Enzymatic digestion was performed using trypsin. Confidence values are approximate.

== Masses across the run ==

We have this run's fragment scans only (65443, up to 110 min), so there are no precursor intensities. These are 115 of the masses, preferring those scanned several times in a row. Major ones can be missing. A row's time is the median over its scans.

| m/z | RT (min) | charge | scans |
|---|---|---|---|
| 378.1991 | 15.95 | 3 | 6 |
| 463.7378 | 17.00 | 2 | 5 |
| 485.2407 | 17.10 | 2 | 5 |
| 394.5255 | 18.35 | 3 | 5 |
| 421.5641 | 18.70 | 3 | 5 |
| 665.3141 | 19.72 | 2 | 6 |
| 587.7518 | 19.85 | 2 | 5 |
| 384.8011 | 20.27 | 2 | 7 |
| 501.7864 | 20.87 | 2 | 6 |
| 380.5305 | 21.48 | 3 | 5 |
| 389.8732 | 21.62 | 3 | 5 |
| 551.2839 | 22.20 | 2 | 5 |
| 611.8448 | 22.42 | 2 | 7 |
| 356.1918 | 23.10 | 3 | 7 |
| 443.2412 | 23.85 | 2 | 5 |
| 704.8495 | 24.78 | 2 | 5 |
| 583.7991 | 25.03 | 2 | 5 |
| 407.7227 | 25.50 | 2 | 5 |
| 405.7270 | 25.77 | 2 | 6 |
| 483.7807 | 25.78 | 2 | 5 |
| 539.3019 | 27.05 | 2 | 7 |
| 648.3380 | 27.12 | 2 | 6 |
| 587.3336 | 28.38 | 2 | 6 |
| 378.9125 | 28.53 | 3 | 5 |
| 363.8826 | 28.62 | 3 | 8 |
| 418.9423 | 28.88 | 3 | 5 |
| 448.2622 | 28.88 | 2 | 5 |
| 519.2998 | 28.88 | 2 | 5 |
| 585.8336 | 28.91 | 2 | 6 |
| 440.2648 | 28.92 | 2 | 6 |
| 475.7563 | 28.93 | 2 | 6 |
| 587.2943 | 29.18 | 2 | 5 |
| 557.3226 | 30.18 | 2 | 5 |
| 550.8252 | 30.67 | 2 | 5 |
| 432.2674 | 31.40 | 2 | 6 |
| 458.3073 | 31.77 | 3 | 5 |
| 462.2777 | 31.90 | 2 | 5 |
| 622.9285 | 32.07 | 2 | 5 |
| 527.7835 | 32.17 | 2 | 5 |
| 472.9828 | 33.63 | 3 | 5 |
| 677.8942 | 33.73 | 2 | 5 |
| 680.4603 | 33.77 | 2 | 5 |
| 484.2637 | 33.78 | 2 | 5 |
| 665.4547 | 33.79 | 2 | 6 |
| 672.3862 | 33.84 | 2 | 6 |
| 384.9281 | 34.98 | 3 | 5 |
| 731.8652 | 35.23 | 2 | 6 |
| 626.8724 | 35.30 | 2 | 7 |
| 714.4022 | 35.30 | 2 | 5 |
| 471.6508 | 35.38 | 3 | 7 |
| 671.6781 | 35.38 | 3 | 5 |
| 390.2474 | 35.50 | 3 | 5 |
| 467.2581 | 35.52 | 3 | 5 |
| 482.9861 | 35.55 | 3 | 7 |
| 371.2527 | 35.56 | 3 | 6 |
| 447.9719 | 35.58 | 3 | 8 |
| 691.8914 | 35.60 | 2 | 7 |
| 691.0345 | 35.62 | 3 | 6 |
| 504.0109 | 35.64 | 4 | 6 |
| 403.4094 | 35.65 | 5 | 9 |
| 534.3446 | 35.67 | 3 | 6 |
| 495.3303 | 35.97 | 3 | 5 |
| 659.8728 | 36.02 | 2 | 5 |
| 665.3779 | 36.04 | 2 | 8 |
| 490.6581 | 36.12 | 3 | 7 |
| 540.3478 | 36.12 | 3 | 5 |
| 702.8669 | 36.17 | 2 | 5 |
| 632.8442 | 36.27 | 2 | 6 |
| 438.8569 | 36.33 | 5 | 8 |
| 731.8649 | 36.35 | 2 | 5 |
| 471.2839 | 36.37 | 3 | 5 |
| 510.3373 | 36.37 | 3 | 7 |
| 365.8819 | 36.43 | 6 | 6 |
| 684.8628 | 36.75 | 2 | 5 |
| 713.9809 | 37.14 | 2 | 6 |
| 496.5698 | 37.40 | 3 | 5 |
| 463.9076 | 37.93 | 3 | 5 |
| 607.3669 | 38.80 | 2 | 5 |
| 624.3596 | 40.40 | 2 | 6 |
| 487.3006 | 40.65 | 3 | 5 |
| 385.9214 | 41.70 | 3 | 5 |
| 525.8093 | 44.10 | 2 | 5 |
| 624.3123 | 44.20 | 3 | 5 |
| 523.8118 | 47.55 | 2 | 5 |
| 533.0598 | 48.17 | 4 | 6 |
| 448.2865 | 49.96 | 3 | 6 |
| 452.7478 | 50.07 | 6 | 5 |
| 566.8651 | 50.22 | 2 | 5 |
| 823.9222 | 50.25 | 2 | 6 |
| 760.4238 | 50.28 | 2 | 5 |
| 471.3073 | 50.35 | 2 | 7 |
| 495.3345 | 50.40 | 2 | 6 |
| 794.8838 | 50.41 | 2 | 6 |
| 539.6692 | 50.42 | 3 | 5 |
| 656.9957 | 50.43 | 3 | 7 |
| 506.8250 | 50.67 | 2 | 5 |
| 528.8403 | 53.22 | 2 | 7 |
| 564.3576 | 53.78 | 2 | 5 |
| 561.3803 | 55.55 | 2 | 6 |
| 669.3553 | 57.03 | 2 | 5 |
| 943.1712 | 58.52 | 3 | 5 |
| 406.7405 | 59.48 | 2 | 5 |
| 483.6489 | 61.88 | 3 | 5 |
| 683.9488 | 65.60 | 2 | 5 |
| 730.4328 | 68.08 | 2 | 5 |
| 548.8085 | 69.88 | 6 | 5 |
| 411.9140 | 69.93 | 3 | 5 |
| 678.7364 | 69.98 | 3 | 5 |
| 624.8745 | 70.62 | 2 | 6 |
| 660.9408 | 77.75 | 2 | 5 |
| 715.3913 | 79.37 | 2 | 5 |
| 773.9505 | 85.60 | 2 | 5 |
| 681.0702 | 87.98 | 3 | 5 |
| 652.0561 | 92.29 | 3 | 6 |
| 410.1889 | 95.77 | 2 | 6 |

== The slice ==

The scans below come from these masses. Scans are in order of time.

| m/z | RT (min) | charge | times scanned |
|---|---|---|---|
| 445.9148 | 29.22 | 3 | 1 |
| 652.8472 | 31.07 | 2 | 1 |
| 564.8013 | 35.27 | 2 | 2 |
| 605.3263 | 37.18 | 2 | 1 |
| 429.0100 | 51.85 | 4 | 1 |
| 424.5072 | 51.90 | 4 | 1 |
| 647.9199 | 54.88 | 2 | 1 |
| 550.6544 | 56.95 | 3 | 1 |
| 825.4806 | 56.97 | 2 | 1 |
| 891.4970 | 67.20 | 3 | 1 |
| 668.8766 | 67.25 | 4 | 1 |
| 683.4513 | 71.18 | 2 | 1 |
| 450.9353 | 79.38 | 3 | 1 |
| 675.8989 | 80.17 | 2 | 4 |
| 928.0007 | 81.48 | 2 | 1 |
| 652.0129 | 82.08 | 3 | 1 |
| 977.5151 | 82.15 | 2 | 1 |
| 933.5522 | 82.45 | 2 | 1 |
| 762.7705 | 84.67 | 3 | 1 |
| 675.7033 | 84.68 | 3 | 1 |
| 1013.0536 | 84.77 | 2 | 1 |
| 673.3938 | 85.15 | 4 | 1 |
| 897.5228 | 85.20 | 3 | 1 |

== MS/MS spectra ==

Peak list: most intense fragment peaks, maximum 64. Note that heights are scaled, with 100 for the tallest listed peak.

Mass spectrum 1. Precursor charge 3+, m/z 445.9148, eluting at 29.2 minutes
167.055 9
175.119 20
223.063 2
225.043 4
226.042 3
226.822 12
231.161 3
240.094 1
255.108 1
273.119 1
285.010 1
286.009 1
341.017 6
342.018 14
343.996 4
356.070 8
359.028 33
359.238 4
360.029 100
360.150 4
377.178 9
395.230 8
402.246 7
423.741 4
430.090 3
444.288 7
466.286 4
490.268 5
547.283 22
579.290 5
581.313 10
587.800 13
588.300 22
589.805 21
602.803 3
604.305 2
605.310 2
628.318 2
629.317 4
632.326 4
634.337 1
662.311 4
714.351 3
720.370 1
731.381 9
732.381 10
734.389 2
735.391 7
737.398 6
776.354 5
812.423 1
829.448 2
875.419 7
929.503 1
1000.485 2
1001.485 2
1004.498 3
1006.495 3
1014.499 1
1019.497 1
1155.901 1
Candidate sequences:
- [+304.2071]-RVNDGISDR [99%]
Peak annotations: 547.283 (y5), 175.119 (y1), 581.313 (b8²⁺), 377.178 (y3), 395.230 (b4²⁺), 875.419 (y8), 776.354 (y7), 423.741 (b5²⁺), 662.311 (y6), 360.150 (y3-NH3), 231.161 (b1²⁺), 829.448 (b5-NH3), 273.119 (y2-NH3)

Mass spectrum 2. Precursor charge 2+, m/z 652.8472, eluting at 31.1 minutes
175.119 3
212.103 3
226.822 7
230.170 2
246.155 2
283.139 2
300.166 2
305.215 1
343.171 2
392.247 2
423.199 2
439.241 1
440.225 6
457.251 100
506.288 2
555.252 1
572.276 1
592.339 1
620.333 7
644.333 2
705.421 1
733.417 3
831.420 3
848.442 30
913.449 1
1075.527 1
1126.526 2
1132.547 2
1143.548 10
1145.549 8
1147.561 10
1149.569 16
Candidate sequences:
- [+304.2071]-SNNIDPNAR [99%]
Peak annotations: 457.251 (y4), 848.442 (b5), 620.333 (b3), 440.225 (y4-NH3), 175.119 (y1), 733.417 (b4), 831.420 (b5-NH3), 212.103 (int PN), 392.247 (b1), 506.288 (b2), 343.171 (y3-NH3), 246.155 (y2), 283.139 (int PNA), 644.333 (p-NH3²⁺), 555.252 (y5-NH3), 305.215 (intact tag), 705.421 (a4), 913.449 (y8), 592.339 (a3), 572.276 (y5), 439.241 (y4-H2O)

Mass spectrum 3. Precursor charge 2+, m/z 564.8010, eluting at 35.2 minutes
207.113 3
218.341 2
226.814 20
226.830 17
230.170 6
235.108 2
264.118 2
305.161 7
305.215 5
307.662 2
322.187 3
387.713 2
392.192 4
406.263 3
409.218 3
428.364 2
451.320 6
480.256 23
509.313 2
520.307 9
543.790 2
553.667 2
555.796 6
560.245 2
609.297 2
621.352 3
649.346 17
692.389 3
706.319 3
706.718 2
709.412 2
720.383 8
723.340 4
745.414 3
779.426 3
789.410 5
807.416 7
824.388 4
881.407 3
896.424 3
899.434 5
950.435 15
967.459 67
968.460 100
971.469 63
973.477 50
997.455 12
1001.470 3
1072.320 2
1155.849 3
Candidate sequences:
- [+304.2071]-TNEASFR [99%]
Peak annotations: 480.256 (y4), 649.346 (b3), 520.307 (b2), 720.383 (b4), 807.416 (b5), 305.161 (y2-NH3), 555.796 (p-H2O²⁺), 305.215 (intact tag), 789.410 (b5-H2O), 723.340 (y6), 392.192 (y3-NH3), 322.187 (y2), 779.426 (a5), 409.218 (y3), 706.319 (y6-NH3), 406.263 (b1), 621.352 (a3), 692.389 (a4), 609.297 (y5)

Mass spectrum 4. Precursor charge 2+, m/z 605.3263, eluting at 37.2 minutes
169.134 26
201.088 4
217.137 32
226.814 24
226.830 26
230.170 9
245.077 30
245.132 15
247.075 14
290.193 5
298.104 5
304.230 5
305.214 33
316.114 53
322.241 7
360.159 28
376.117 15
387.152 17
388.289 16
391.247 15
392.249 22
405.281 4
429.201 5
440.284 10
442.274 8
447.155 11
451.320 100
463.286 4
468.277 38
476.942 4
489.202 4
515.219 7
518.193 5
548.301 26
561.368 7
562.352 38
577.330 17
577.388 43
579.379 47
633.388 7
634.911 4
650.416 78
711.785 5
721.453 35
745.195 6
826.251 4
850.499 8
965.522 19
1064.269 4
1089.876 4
Candidate sequences:
- LMDEAAQK[+304.2071] [99%]
Peak annotations: 451.320 (y1), 650.416 (y3), 316.114 (int DEA), 579.379 (y2), 562.352 (y2-NH3), 721.453 (y4), 305.214 (intact tag), 217.137 (a2), 245.077 (int DE), 360.159 (b3), 965.522 (y6), 387.152 (int DEAA), 245.132 (b2), 376.117 (int MDE), 247.075 (int MD), 447.155 (int MDEA), 850.499 (y5), 561.368 (y2-H2O), 633.388 (y3-NH3), 298.104 (int DEA-H2O), 201.088 (int EA), 489.202 (b4)

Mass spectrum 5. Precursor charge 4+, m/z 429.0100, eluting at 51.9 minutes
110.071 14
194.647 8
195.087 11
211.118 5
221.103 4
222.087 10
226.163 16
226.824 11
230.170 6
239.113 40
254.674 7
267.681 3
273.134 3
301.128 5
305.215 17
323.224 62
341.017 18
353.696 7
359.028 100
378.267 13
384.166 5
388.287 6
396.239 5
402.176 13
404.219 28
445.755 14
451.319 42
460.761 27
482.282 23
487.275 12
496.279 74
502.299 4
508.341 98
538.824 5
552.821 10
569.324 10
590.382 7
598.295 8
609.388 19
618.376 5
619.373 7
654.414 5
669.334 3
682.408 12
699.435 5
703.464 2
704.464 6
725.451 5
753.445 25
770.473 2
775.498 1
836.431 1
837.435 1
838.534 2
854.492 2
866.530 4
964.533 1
Candidate sequences:
- [+304.2071]-THYTLALTGK[+304.2071] [98%]
Peak annotations: 508.341 (y2), 496.279 (b6²⁺), 451.319 (y1), 404.219 (b4²⁺), 460.761 (b5²⁺), 609.388 (y3), 305.215 (intact tag), 226.163 (y1²⁺), 110.071 (Imm-H), 378.267 (a1), 402.176 (int HYT), 487.275 (b6-H2O²⁺), 552.821 (b7²⁺), 353.696 (b3²⁺), 254.674 (y2²⁺), 704.464 (y4-H2O), 301.128 (int HY), 384.166 (int HYT-H2O), 273.134 (int HY-CO), 775.498 (y5-H2O)

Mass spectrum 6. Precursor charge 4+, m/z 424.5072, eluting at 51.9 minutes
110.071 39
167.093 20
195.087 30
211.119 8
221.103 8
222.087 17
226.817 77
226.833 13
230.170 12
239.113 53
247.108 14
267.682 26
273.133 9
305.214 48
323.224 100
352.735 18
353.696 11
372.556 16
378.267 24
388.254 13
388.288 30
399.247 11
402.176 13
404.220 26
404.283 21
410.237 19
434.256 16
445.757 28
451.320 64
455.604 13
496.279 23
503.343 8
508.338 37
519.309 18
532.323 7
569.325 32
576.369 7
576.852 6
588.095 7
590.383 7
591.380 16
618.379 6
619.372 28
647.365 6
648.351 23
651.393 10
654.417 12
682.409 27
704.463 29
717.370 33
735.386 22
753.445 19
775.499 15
Relative to scan 5, this peptide measures about 18.01 Da lighter. Recurring here: scan 5's b3²⁺, b4²⁺, b6²⁺, y1 and y2. Shifted by that mass: that scan's y3 to 591.380.
Candidate sequences:
- [+304.2071]-THYTLALT[-18.0106]GK[+304.2071] [90%]
Peak annotations: 451.320 (y1), 305.214 (intact tag), 110.071 (Imm-H), 508.338 (y2), 704.463 (y4), 404.220 (b4²⁺), 378.267 (a1), 496.279 (b6²⁺), 352.735 (y4²⁺), 591.380 (y3), 775.499 (y5), 388.254 (y5²⁺), 402.176 (int HYT), 353.696 (b3²⁺), 576.852 (y8²⁺)

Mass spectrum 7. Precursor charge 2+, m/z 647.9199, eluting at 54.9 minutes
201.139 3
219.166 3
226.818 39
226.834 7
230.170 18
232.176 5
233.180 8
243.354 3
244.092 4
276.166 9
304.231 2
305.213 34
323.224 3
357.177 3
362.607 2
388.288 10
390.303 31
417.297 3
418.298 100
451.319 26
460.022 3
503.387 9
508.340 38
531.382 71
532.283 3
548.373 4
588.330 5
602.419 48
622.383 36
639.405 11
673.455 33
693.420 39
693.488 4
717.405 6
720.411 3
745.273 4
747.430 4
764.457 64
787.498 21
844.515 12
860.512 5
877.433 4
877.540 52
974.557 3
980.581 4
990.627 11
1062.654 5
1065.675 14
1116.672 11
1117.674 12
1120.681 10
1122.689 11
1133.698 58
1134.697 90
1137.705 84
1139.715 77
Candidate sequences:
- [+304.2071]-LIAANGK[+304.2071] [99%]
Peak annotations: 418.298 (b1), 531.382 (b2), 764.457 (y5), 877.540 (y6), 602.419 (b3), 693.420 (y4), 508.340 (y2), 622.383 (y3), 305.213 (intact tag), 673.455 (b4), 390.303 (a1), 451.319 (y1), 787.498 (b5), 844.515 (b6), 639.405 (p-NH3²⁺), 503.387 (a2), 860.512 (y6-NH3), 747.430 (y5-NH3)

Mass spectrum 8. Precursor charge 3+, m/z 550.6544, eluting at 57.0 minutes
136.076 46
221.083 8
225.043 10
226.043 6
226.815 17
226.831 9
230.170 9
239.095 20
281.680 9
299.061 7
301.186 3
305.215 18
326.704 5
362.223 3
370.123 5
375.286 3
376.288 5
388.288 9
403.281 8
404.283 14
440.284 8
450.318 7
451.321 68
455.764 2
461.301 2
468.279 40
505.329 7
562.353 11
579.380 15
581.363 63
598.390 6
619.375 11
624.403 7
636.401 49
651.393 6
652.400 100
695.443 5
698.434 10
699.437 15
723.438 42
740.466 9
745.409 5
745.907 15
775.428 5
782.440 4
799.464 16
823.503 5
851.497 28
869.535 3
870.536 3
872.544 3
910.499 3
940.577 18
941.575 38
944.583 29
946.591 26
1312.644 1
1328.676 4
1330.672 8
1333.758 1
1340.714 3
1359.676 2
Candidate sequences:
- [+304.2071]-YLAAQYGQK[+304.2071] [99%]
Peak annotations: 652.400 (b3), 451.321 (y1), 581.363 (b2), 636.401 (y3), 136.076 (Imm-Y), 723.438 (b4), 468.279 (b1), 851.497 (b5), 305.215 (intact tag), 799.464 (y4), 579.380 (y2), 562.353 (y2-NH3), 619.375 (y3-NH3), 281.680 (y2-NH3²⁺), 440.284 (a1), 624.403 (a3), 695.443 (a4), 823.503 (a5), 782.440 (y4-NH3), 910.499 (y5-NH3)

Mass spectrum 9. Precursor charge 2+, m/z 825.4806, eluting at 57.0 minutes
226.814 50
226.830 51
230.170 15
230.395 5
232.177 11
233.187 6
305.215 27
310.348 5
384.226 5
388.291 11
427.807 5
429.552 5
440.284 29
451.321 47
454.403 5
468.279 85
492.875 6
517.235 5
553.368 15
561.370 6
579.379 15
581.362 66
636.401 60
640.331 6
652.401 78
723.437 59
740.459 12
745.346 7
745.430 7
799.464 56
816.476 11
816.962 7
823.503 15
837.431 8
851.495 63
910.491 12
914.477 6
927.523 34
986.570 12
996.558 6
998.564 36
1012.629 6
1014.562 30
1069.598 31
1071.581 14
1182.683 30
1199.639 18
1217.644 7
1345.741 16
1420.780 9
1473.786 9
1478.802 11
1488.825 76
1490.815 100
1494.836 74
The same neutral mass as scan 8, at another charge and at about the same time. Recurring here: that scan's b2, b3, b4, b5, y1, y2, y3 and y4.
Candidate sequences:
- [+304.2071]-YLAAQYGQK[+304.2071] [99%]
Peak annotations: 468.279 (b1), 652.401 (b3), 581.362 (b2), 851.495 (b5), 636.401 (y3), 723.437 (b4), 799.464 (y4), 451.321 (y1), 998.564 (y6), 927.523 (y5), 1069.598 (y7), 1014.562 (b6), 1182.683 (y8), 440.284 (a1), 305.215 (intact tag), 1199.639 (b8), 553.368 (a2), 823.503 (a5), 579.379 (y2), 1071.581 (b7), 910.491 (y5-NH3), 986.570 (a6), 816.476 (p-H2O²⁺), 816.962 (p-NH3²⁺), 561.370 (y2-H2O), 384.226 (int LAAQ)

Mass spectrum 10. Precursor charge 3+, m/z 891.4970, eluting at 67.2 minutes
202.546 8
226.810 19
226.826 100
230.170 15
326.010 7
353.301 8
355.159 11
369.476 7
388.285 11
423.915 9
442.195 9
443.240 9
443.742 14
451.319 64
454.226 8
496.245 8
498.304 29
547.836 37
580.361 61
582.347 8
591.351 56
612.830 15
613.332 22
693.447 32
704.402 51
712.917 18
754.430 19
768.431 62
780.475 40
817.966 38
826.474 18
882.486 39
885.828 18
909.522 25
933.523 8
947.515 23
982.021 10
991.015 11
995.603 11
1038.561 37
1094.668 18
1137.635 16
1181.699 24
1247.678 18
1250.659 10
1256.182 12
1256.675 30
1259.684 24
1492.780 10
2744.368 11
Candidate sequences:
- [+304.2071]-K[+304.2071]EEVSPEQVEESLEK[+304.2071] [99%]
Peak annotations: 451.319 (y1), 768.431 (b8²⁺), 580.361 (y2), 591.351 (b5²⁺), 704.402 (b7²⁺), 780.475 (y4), 882.486 (b10²⁺), 817.966 (b9²⁺), 547.836 (b4²⁺), 1038.561 (y6), 693.447 (y3), 498.304 (b3²⁺), 909.522 (y5), 1181.699 (b5), 1094.668 (b4), 1247.678 (y8-H2O), 885.828 (p-NH3³⁺), 1137.635 (y7), 995.603 (b3), 355.159 (int PEQ), 442.195 (int SPEQ), 454.226 (int PEQV), 582.347 (b5-H2O²⁺)

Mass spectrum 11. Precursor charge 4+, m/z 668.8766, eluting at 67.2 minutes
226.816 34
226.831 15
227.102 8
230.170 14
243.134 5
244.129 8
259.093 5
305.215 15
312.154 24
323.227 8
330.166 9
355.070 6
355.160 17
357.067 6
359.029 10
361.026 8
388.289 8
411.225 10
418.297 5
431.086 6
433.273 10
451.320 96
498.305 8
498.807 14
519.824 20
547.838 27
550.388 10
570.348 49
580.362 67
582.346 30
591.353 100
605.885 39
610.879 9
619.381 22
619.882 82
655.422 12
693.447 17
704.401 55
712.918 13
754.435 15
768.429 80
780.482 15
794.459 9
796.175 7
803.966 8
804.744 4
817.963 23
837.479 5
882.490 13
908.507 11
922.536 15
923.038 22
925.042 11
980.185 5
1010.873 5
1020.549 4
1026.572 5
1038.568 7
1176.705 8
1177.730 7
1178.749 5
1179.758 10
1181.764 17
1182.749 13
Same neutral mass as scan 10, in a different charge state and at about the same time. The peaks in common include that scan's b8²⁺, b9²⁺, b10²⁺, y1, y2, y3, y4 and y6.
Candidate sequences:
- [+304.2071]-K[+304.2071]EEVSPEQVEESLEK[+304.2071] [99%]
Peak annotations: 591.353 (b5²⁺), 451.320 (y1), 768.429 (b8²⁺), 580.362 (y2), 704.401 (b7²⁺), 582.346 (b5-H2O²⁺), 547.838 (b4²⁺), 312.154 (int ESL-H2O), 817.963 (b9²⁺), 355.160 (int PEQ), 693.447 (y3), 305.215 (intact tag), 780.482 (y4), 882.490 (b10²⁺), 330.166 (int ESL), 498.305 (b3²⁺), 227.102 (int PE), 1038.568 (y6), 243.134 (int LE), 259.093 (int EE), 1020.549 (y6-H2O)

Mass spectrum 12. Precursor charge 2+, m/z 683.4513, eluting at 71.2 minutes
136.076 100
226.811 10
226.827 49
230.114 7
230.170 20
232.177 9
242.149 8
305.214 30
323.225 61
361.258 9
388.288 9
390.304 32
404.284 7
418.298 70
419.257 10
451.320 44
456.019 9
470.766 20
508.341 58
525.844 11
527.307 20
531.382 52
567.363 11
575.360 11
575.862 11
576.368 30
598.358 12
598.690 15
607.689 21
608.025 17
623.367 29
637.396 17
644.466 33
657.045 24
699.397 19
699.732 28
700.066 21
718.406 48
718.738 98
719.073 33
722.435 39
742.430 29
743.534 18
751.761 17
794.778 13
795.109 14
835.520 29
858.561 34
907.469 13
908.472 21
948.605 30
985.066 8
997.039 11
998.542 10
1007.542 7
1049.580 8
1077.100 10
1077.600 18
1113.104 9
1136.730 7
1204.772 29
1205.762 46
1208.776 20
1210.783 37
Candidate sequences:
- [+304.2071]-LILVDGK[+304.2071] [75%]
- [+304.2071]-IIIVDGK[+304.2071] [20%]
The sequence fits with Ile and with Leu.
Peak annotations (first sequence): 418.298 (b1), 508.341 (y2), 531.382 (b2), 451.320 (y1), 722.435 (y4), 858.561 (b5), 644.466 (b3), 390.304 (a1), 305.214 (intact tag), 948.605 (y6), 835.520 (y5), 623.367 (y3), 743.534 (b4)

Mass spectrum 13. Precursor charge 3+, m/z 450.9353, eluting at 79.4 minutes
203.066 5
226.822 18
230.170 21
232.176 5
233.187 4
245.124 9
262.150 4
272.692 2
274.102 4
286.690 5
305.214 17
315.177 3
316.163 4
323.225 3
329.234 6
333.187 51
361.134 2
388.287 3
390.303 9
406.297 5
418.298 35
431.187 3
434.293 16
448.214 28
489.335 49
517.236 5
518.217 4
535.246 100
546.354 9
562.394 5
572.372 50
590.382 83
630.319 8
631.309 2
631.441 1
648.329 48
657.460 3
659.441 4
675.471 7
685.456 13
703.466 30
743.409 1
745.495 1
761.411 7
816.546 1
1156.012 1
Candidate sequences:
- [+304.2071]-LATLLSDASR [99%]
Peak annotations: 535.246 (y5), 590.382 (b3), 333.187 (y3), 572.372 (b3-H2O), 489.335 (b2), 648.329 (y6), 418.298 (b1), 703.466 (b4), 448.214 (y4), 305.214 (intact tag), 685.456 (b4-H2O), 245.124 (y2-NH3), 390.303 (a1), 630.319 (y6-H2O), 761.411 (y7), 675.471 (a4), 517.236 (y5-H2O), 203.066 (int SD), 316.163 (y3-NH3), 262.150 (y2), 518.217 (y5-NH3), 274.102 (int SDA), 315.177 (y3-H2O), 431.187 (y4-NH3), 631.309 (y6-NH3), 361.134 (int SDAS), 816.546 (b5), 743.409 (y7-H2O)

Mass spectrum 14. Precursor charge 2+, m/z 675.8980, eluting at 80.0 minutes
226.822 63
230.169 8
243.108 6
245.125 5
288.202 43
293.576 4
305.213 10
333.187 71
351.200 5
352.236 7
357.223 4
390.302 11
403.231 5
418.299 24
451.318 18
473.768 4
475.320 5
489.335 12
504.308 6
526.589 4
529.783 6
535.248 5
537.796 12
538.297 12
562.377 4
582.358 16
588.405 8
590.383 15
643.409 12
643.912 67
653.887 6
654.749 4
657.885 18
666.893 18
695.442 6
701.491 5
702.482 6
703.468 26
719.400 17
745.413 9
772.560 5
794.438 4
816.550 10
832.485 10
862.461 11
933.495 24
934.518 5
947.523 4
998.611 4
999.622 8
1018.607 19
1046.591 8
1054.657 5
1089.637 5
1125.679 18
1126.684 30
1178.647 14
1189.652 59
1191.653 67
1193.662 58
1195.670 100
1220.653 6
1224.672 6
Same neutral mass as scan 13, in a different charge state. The peaks in common include scan 13's b1, b2, b3, b4, b5, y3 and y5.
Candidate sequences:
- [+304.2071]-LATLLSDASR [99%]
Peak annotations: 333.187 (y3), 703.468 (b4), 418.299 (b1), 933.495 (y9), 1018.607 (b7), 666.893 (p-H2O²⁺), 590.383 (b3), 489.335 (b2), 862.461 (y8), 390.302 (a1), 816.550 (b5), 305.213 (intact tag), 245.125 (y2-NH3), 1089.637 (b8), 535.248 (y5)

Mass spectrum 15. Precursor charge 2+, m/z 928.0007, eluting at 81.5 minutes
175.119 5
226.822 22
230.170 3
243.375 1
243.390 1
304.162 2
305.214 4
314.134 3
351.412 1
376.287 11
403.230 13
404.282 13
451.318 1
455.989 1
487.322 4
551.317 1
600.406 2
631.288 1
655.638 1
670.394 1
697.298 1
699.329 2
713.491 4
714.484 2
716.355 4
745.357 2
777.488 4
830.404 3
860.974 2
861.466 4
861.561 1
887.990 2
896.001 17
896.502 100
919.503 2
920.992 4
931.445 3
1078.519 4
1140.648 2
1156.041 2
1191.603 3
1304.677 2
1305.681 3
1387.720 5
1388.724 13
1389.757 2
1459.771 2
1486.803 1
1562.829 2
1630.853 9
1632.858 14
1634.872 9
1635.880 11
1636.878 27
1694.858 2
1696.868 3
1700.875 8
Candidate sequences:
- [+304.2071]-VM[+15.9949]LLFTNPTDVER [99%]
Peak annotations: 896.001 (p-CH4SO²⁺), 404.282 (b1), 403.230 (y3), 376.287 (a1), 1387.720 (y12-CH4SO), 175.119 (y1), 487.322 (b2-CH4SO), 716.355 (y6), 305.214 (intact tag), 713.491 (b4-CH4SO), 1078.519 (y9), 777.488 (b4), 1191.603 (y10), 931.445 (y8), 830.404 (y7), 1305.681 (y11 13C), 1304.677 (y11), 699.329 (y6-NH3), 600.406 (b3-CH4SO), 304.162 (y2), 551.317 (b2)

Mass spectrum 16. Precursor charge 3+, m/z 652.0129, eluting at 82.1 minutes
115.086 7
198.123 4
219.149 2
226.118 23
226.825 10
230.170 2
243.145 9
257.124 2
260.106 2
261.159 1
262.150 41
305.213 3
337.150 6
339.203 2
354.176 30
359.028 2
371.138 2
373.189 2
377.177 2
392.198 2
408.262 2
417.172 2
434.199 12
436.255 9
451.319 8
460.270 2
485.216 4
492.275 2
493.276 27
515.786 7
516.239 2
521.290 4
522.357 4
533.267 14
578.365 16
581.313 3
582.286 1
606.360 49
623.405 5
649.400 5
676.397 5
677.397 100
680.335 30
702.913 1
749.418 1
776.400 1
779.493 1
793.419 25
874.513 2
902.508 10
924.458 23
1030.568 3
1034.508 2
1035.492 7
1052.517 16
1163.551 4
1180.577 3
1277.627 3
Candidate sequences:
- [+304.2071]-MGIAPQQMLFVGDSR [99%]
Peak annotations: 677.397 (b4), 606.360 (b3), 262.150 (y2), 680.335 (y6), 354.176 (int PQQ), 493.276 (b2), 793.419 (y7), 226.118 (int PQ), 924.458 (y8), 1052.517 (y9), 578.365 (a3), 533.267 (y5), 434.199 (y4), 902.508 (b6), 436.255 (b1), 1035.492 (y9-NH3), 649.400 (a4), 1163.551 (y10-NH3), 485.216 (int PQQM), 198.123 (int PQ-CO), 305.213 (intact tag), 1277.627 (y11), 1030.568 (b7), 1180.577 (y10), 339.203 (int GIAP), 417.172 (y4-NH3), 516.239 (y5-NH3), 257.124 (int QQ), 1034.508 (y9-H2O), 392.198 (int MLF), 874.513 (a6), 377.177 (y3), 373.189 (int QML), 260.106 (int QM), 408.262 (a1), 261.159 (int LF), 776.400 (y7-NH3)

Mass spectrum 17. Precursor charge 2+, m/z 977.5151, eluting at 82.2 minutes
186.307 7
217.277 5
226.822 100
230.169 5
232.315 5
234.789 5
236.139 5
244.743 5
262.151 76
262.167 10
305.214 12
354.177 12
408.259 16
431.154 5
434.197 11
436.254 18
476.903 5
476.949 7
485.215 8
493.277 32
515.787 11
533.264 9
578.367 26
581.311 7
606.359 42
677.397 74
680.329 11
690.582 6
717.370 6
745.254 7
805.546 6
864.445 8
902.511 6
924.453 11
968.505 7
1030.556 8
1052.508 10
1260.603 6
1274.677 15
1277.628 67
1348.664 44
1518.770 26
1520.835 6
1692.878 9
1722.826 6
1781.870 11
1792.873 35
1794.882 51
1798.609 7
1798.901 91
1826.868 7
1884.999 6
The same neutral mass as scan 16, in a different charge state and at about the same time. Recurring here: that scan's b7, y2, y4, y5, y6, y8, y9 and y11.
Candidate sequences:
- [+304.2071]-MGIAPQQMLFVGDSR [99%]
Peak annotations: 262.151 (y2), 677.397 (b4), 1277.628 (y11), 1348.664 (y12), 606.359 (b3), 493.277 (b2), 578.367 (a3), 1518.770 (y14), 436.254 (b1), 408.259 (a1), 1274.677 (b9), 305.214 (intact tag), 354.177 (int PQQ), 680.329 (y6), 434.197 (y4), 924.453 (y8), 1052.508 (y9), 1692.878 (b13), 533.264 (y5), 485.215 (int PQQM), 1030.556 (b7), 968.505 (p-H2O²⁺), 1260.603 (y11-NH3), 1520.835 (b11), 902.511 (b6)

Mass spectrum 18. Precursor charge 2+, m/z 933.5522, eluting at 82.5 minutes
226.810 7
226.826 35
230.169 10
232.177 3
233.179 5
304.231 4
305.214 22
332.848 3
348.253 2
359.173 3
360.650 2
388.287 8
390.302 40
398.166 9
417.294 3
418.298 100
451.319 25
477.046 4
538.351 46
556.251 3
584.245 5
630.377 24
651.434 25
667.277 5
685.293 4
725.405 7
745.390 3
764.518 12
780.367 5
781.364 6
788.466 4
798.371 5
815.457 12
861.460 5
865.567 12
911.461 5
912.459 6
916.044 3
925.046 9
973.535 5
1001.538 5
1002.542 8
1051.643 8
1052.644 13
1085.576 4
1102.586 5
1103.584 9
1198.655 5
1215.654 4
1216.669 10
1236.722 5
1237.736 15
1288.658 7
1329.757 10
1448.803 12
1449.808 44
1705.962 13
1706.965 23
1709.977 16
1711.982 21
Candidate sequences:
- [+304.2071]-LPDGQWTLISK[+304.2071] [99%]
Peak annotations: 418.298 (b1), 538.351 (y2), 390.302 (a1), 451.319 (y1), 651.434 (y3), 630.377 (b3), 305.214 (intact tag), 815.457 (b5), 764.518 (y4), 1448.803 (y10), 865.567 (y5), 398.166 (int PDGQ), 925.046 (p-NH3²⁺), 1051.643 (y6), 1236.722 (y8), 1001.538 (b6), 1102.586 (b7), 584.245 (int PDGQW), 973.535 (a6), 685.293 (int PDGQWT)

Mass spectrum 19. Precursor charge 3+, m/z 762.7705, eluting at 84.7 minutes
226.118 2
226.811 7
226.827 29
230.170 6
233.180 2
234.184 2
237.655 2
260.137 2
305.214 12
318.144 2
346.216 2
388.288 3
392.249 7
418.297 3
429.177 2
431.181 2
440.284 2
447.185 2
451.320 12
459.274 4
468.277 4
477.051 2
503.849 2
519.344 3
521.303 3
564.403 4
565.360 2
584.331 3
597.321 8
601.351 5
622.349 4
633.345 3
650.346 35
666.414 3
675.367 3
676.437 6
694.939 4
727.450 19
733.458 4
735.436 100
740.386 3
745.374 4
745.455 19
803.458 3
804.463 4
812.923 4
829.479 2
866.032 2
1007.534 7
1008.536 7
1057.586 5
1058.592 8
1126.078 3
Candidate sequences:
- [+304.2071]-LTFYLDHATEQVLK[+304.2071] [90%]
Peak annotations: 451.320 (y1), 305.214 (intact tag), 1057.586 (b6), 564.403 (y2), 633.345 (b8²⁺), 666.414 (b3), 418.297 (b1), 519.344 (b2), 829.479 (b4)

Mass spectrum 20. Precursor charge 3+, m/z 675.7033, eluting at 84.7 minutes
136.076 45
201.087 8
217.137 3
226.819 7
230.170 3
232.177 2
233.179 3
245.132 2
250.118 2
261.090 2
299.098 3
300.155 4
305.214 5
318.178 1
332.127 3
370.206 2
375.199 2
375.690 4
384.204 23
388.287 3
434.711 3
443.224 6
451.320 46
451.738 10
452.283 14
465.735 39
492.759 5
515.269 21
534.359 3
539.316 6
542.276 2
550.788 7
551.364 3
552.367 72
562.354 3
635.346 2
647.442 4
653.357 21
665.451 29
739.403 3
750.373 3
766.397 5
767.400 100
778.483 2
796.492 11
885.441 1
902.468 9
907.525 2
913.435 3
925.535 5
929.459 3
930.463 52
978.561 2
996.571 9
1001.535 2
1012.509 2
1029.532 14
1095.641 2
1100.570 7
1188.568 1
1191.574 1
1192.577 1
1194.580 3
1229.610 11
Candidate sequences:
- [+304.2071]-FSNNYVAEMLTK[+304.2071] [99%]
Peak annotations: 767.400 (b4), 552.367 (y2), 930.463 (b5), 451.320 (y1), 136.076 (Imm-Y), 665.451 (y3), 653.357 (b3), 1029.532 (b6), 452.283 (b1), 796.492 (y4), 1229.610 (b8), 996.571 (y6), 902.468 (a5), 201.087 (int AE), 1100.570 (b7), 539.316 (b2), 925.535 (y5), 305.214 (intact tag), 647.442 (y3-H2O), 300.155 (int VAE), 739.403 (a4), 913.435 (b5-NH3), 332.127 (int AEM), 534.359 (y2-H2O), 217.137 (int ML-CO), 750.373 (b4-NH3), 261.090 (int EM), 635.346 (b3-H2O), 907.525 (y5-H2O), 978.561 (y6-H2O), 245.132 (int ML), 1001.535 (a6), 1012.509 (b6-NH3), 1095.641 (y7), 778.483 (y4-H2O)

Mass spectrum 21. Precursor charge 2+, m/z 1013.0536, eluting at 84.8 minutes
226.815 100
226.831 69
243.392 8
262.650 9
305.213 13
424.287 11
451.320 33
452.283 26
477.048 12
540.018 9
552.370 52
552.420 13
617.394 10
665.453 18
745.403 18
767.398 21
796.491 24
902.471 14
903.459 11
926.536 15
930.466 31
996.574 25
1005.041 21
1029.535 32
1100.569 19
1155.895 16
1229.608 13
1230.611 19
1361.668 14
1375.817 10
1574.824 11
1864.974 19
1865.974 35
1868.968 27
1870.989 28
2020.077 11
Same neutral mass as scan 20, at another charge and at about the same time. The peaks in common include scan 20's b6, b7, b8, y1, y2, y3, y4 and y6.
Candidate sequences:
- [+304.2071]-FSNNYVAEMLTK[+304.2071] [99%]
Peak annotations: 552.370 (y2), 451.320 (y1), 1029.535 (b6), 930.466 (b5), 452.283 (b1), 996.574 (y6), 796.491 (y4), 767.398 (b4), 1230.611 (b8 13C), 1100.569 (b7), 665.453 (y3), 902.471 (a5), 305.213 (intact tag), 1229.608 (b8), 424.287 (a1)

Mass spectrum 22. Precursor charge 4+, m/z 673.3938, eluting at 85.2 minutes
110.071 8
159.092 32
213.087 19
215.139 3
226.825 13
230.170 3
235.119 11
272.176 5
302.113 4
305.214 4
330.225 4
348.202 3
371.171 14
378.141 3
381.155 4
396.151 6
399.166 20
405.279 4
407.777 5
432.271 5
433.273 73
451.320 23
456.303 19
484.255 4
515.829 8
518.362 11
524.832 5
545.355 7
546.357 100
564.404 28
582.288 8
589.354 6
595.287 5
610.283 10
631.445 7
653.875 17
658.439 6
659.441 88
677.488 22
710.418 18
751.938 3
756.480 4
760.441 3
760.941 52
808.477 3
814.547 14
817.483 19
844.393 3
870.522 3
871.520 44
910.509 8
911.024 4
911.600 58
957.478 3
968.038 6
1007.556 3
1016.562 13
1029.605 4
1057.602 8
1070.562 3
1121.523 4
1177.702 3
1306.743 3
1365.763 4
Candidate sequences:
- [+304.2071]-QILPDWLTIEEHPHLLK[+304.2071] [99%]
Peak annotations: 546.357 (b2), 659.441 (b3), 433.273 (b1), 911.600 (y5), 760.941 (y10²⁺), 871.520 (b5), 159.092 (Imm-W), 564.404 (y2), 451.320 (y1), 677.488 (y3), 399.166 (int PDW), 213.087 (int PD), 817.483 (y11²⁺), 456.303 (y5²⁺), 710.418 (y9²⁺), 653.875 (y8²⁺), 814.547 (y4), 1016.562 (y14²⁺), 518.362 (a2), 235.119 (int HP), 1057.602 (b6), 110.071 (Imm-H), 631.445 (a3), 589.354 (y7²⁺), 396.151 (int EEH), 968.038 (y13²⁺), 407.777 (y4²⁺), 524.832 (y6²⁺), 1029.605 (a6), 305.214 (intact tag), 405.279 (a1), 302.113 (int DW), 215.139 (int LT), 751.938 (y10-H2O²⁺), 348.202 (int PHL), 378.141 (int EEH-H2O), 1306.743 (y8), 1177.702 (y7), 808.477 (y11-H2O²⁺)

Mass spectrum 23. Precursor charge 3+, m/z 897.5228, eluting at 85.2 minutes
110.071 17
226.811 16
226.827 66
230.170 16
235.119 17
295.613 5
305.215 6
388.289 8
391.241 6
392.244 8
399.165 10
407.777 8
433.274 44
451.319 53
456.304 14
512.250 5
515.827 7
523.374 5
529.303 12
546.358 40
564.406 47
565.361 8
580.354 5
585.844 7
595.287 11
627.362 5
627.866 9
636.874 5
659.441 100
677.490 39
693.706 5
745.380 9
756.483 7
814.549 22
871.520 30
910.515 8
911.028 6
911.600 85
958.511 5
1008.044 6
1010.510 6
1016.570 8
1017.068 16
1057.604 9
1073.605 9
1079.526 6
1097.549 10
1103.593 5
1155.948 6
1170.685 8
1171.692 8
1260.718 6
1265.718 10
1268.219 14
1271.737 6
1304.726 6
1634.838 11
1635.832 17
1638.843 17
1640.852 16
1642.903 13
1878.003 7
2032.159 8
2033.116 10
Same neutral mass as scan 22, in a different charge state and at about the same time. The peaks in common include that scan's y1, y2, y3, y4, y4²⁺, y5, y5²⁺ and y14²⁺.
Candidate sequences:
- [+304.2071]-QILPDWLTIEEHPHLLK[+304.2071] [99%]
Peak annotations: 659.441 (b3), 911.600 (y5), 451.319 (y1), 564.406 (y2), 433.274 (b1), 546.358 (b2), 677.490 (y3), 871.520 (b5), 814.549 (y4), 110.071 (Imm-H), 235.119 (int HP), 1017.068 (y14²⁺ 13C), 456.304 (y5²⁺), 1642.903 (b11), 399.165 (int PDW), 1057.604 (b6), 1171.692 (b7 13C), 1016.570 (y14²⁺), 1170.685 (b7), 910.515 (y12²⁺), 407.777 (y4²⁺), 1271.737 (b8), 305.215 (intact tag), 1008.044 (y14-NH3²⁺), 512.250 (int LPDW), 580.354 (y7-H2O²⁺)

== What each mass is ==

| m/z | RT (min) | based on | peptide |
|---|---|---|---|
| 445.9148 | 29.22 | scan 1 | [+304.2071]-RVNDGISDR |
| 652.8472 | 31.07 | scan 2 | [+304.2071]-SNNIDPNAR |
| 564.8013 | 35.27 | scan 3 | [+304.2071]-TNEASFR |
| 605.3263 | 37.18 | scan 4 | LMDEAAQK[+304.2071] |
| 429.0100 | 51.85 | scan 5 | [+304.2071]-THYTLALTGK[+304.2071] |
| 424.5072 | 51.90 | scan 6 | [+304.2071]-THYTLALT[-18.0106]GK[+304.2071] |
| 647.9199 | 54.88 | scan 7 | [+304.2071]-LIAANGK[+304.2071] |
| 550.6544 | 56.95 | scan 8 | [+304.2071]-YLAAQYGQK[+304.2071] |
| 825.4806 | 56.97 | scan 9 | [+304.2071]-YLAAQYGQK[+304.2071] |
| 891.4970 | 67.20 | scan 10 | [+304.2071]-K[+304.2071]EEVSPEQVEESLEK[+304.2071] |
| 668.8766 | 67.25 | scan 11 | [+304.2071]-K[+304.2071]EEVSPEQVEESLEK[+304.2071] |
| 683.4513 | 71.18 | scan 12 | [+304.2071]-LILVDGK[+304.2071] (I or L uncertain) |
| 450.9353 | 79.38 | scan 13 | [+304.2071]-LATLLSDASR |
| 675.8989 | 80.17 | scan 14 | [+304.2071]-LATLLSDASR |
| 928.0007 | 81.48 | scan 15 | [+304.2071]-VM[+15.9949]LLFTNPTDVER |
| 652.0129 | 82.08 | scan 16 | [+304.2071]-MGIAPQQMLFVGDSR |
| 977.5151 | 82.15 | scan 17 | [+304.2071]-MGIAPQQMLFVGDSR |
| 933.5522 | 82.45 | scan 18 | [+304.2071]-LPDGQWTLISK[+304.2071] |
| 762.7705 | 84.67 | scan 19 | [+304.2071]-LTFYLDHATEQVLK[+304.2071] |
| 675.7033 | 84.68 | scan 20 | [+304.2071]-FSNNYVAEMLTK[+304.2071] |
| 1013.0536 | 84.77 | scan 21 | [+304.2071]-FSNNYVAEMLTK[+304.2071] |
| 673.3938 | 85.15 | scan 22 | [+304.2071]-QILPDWLTIEEHPHLLK[+304.2071] |
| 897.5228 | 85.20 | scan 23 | [+304.2071]-QILPDWLTIEEHPHLLK[+304.2071] |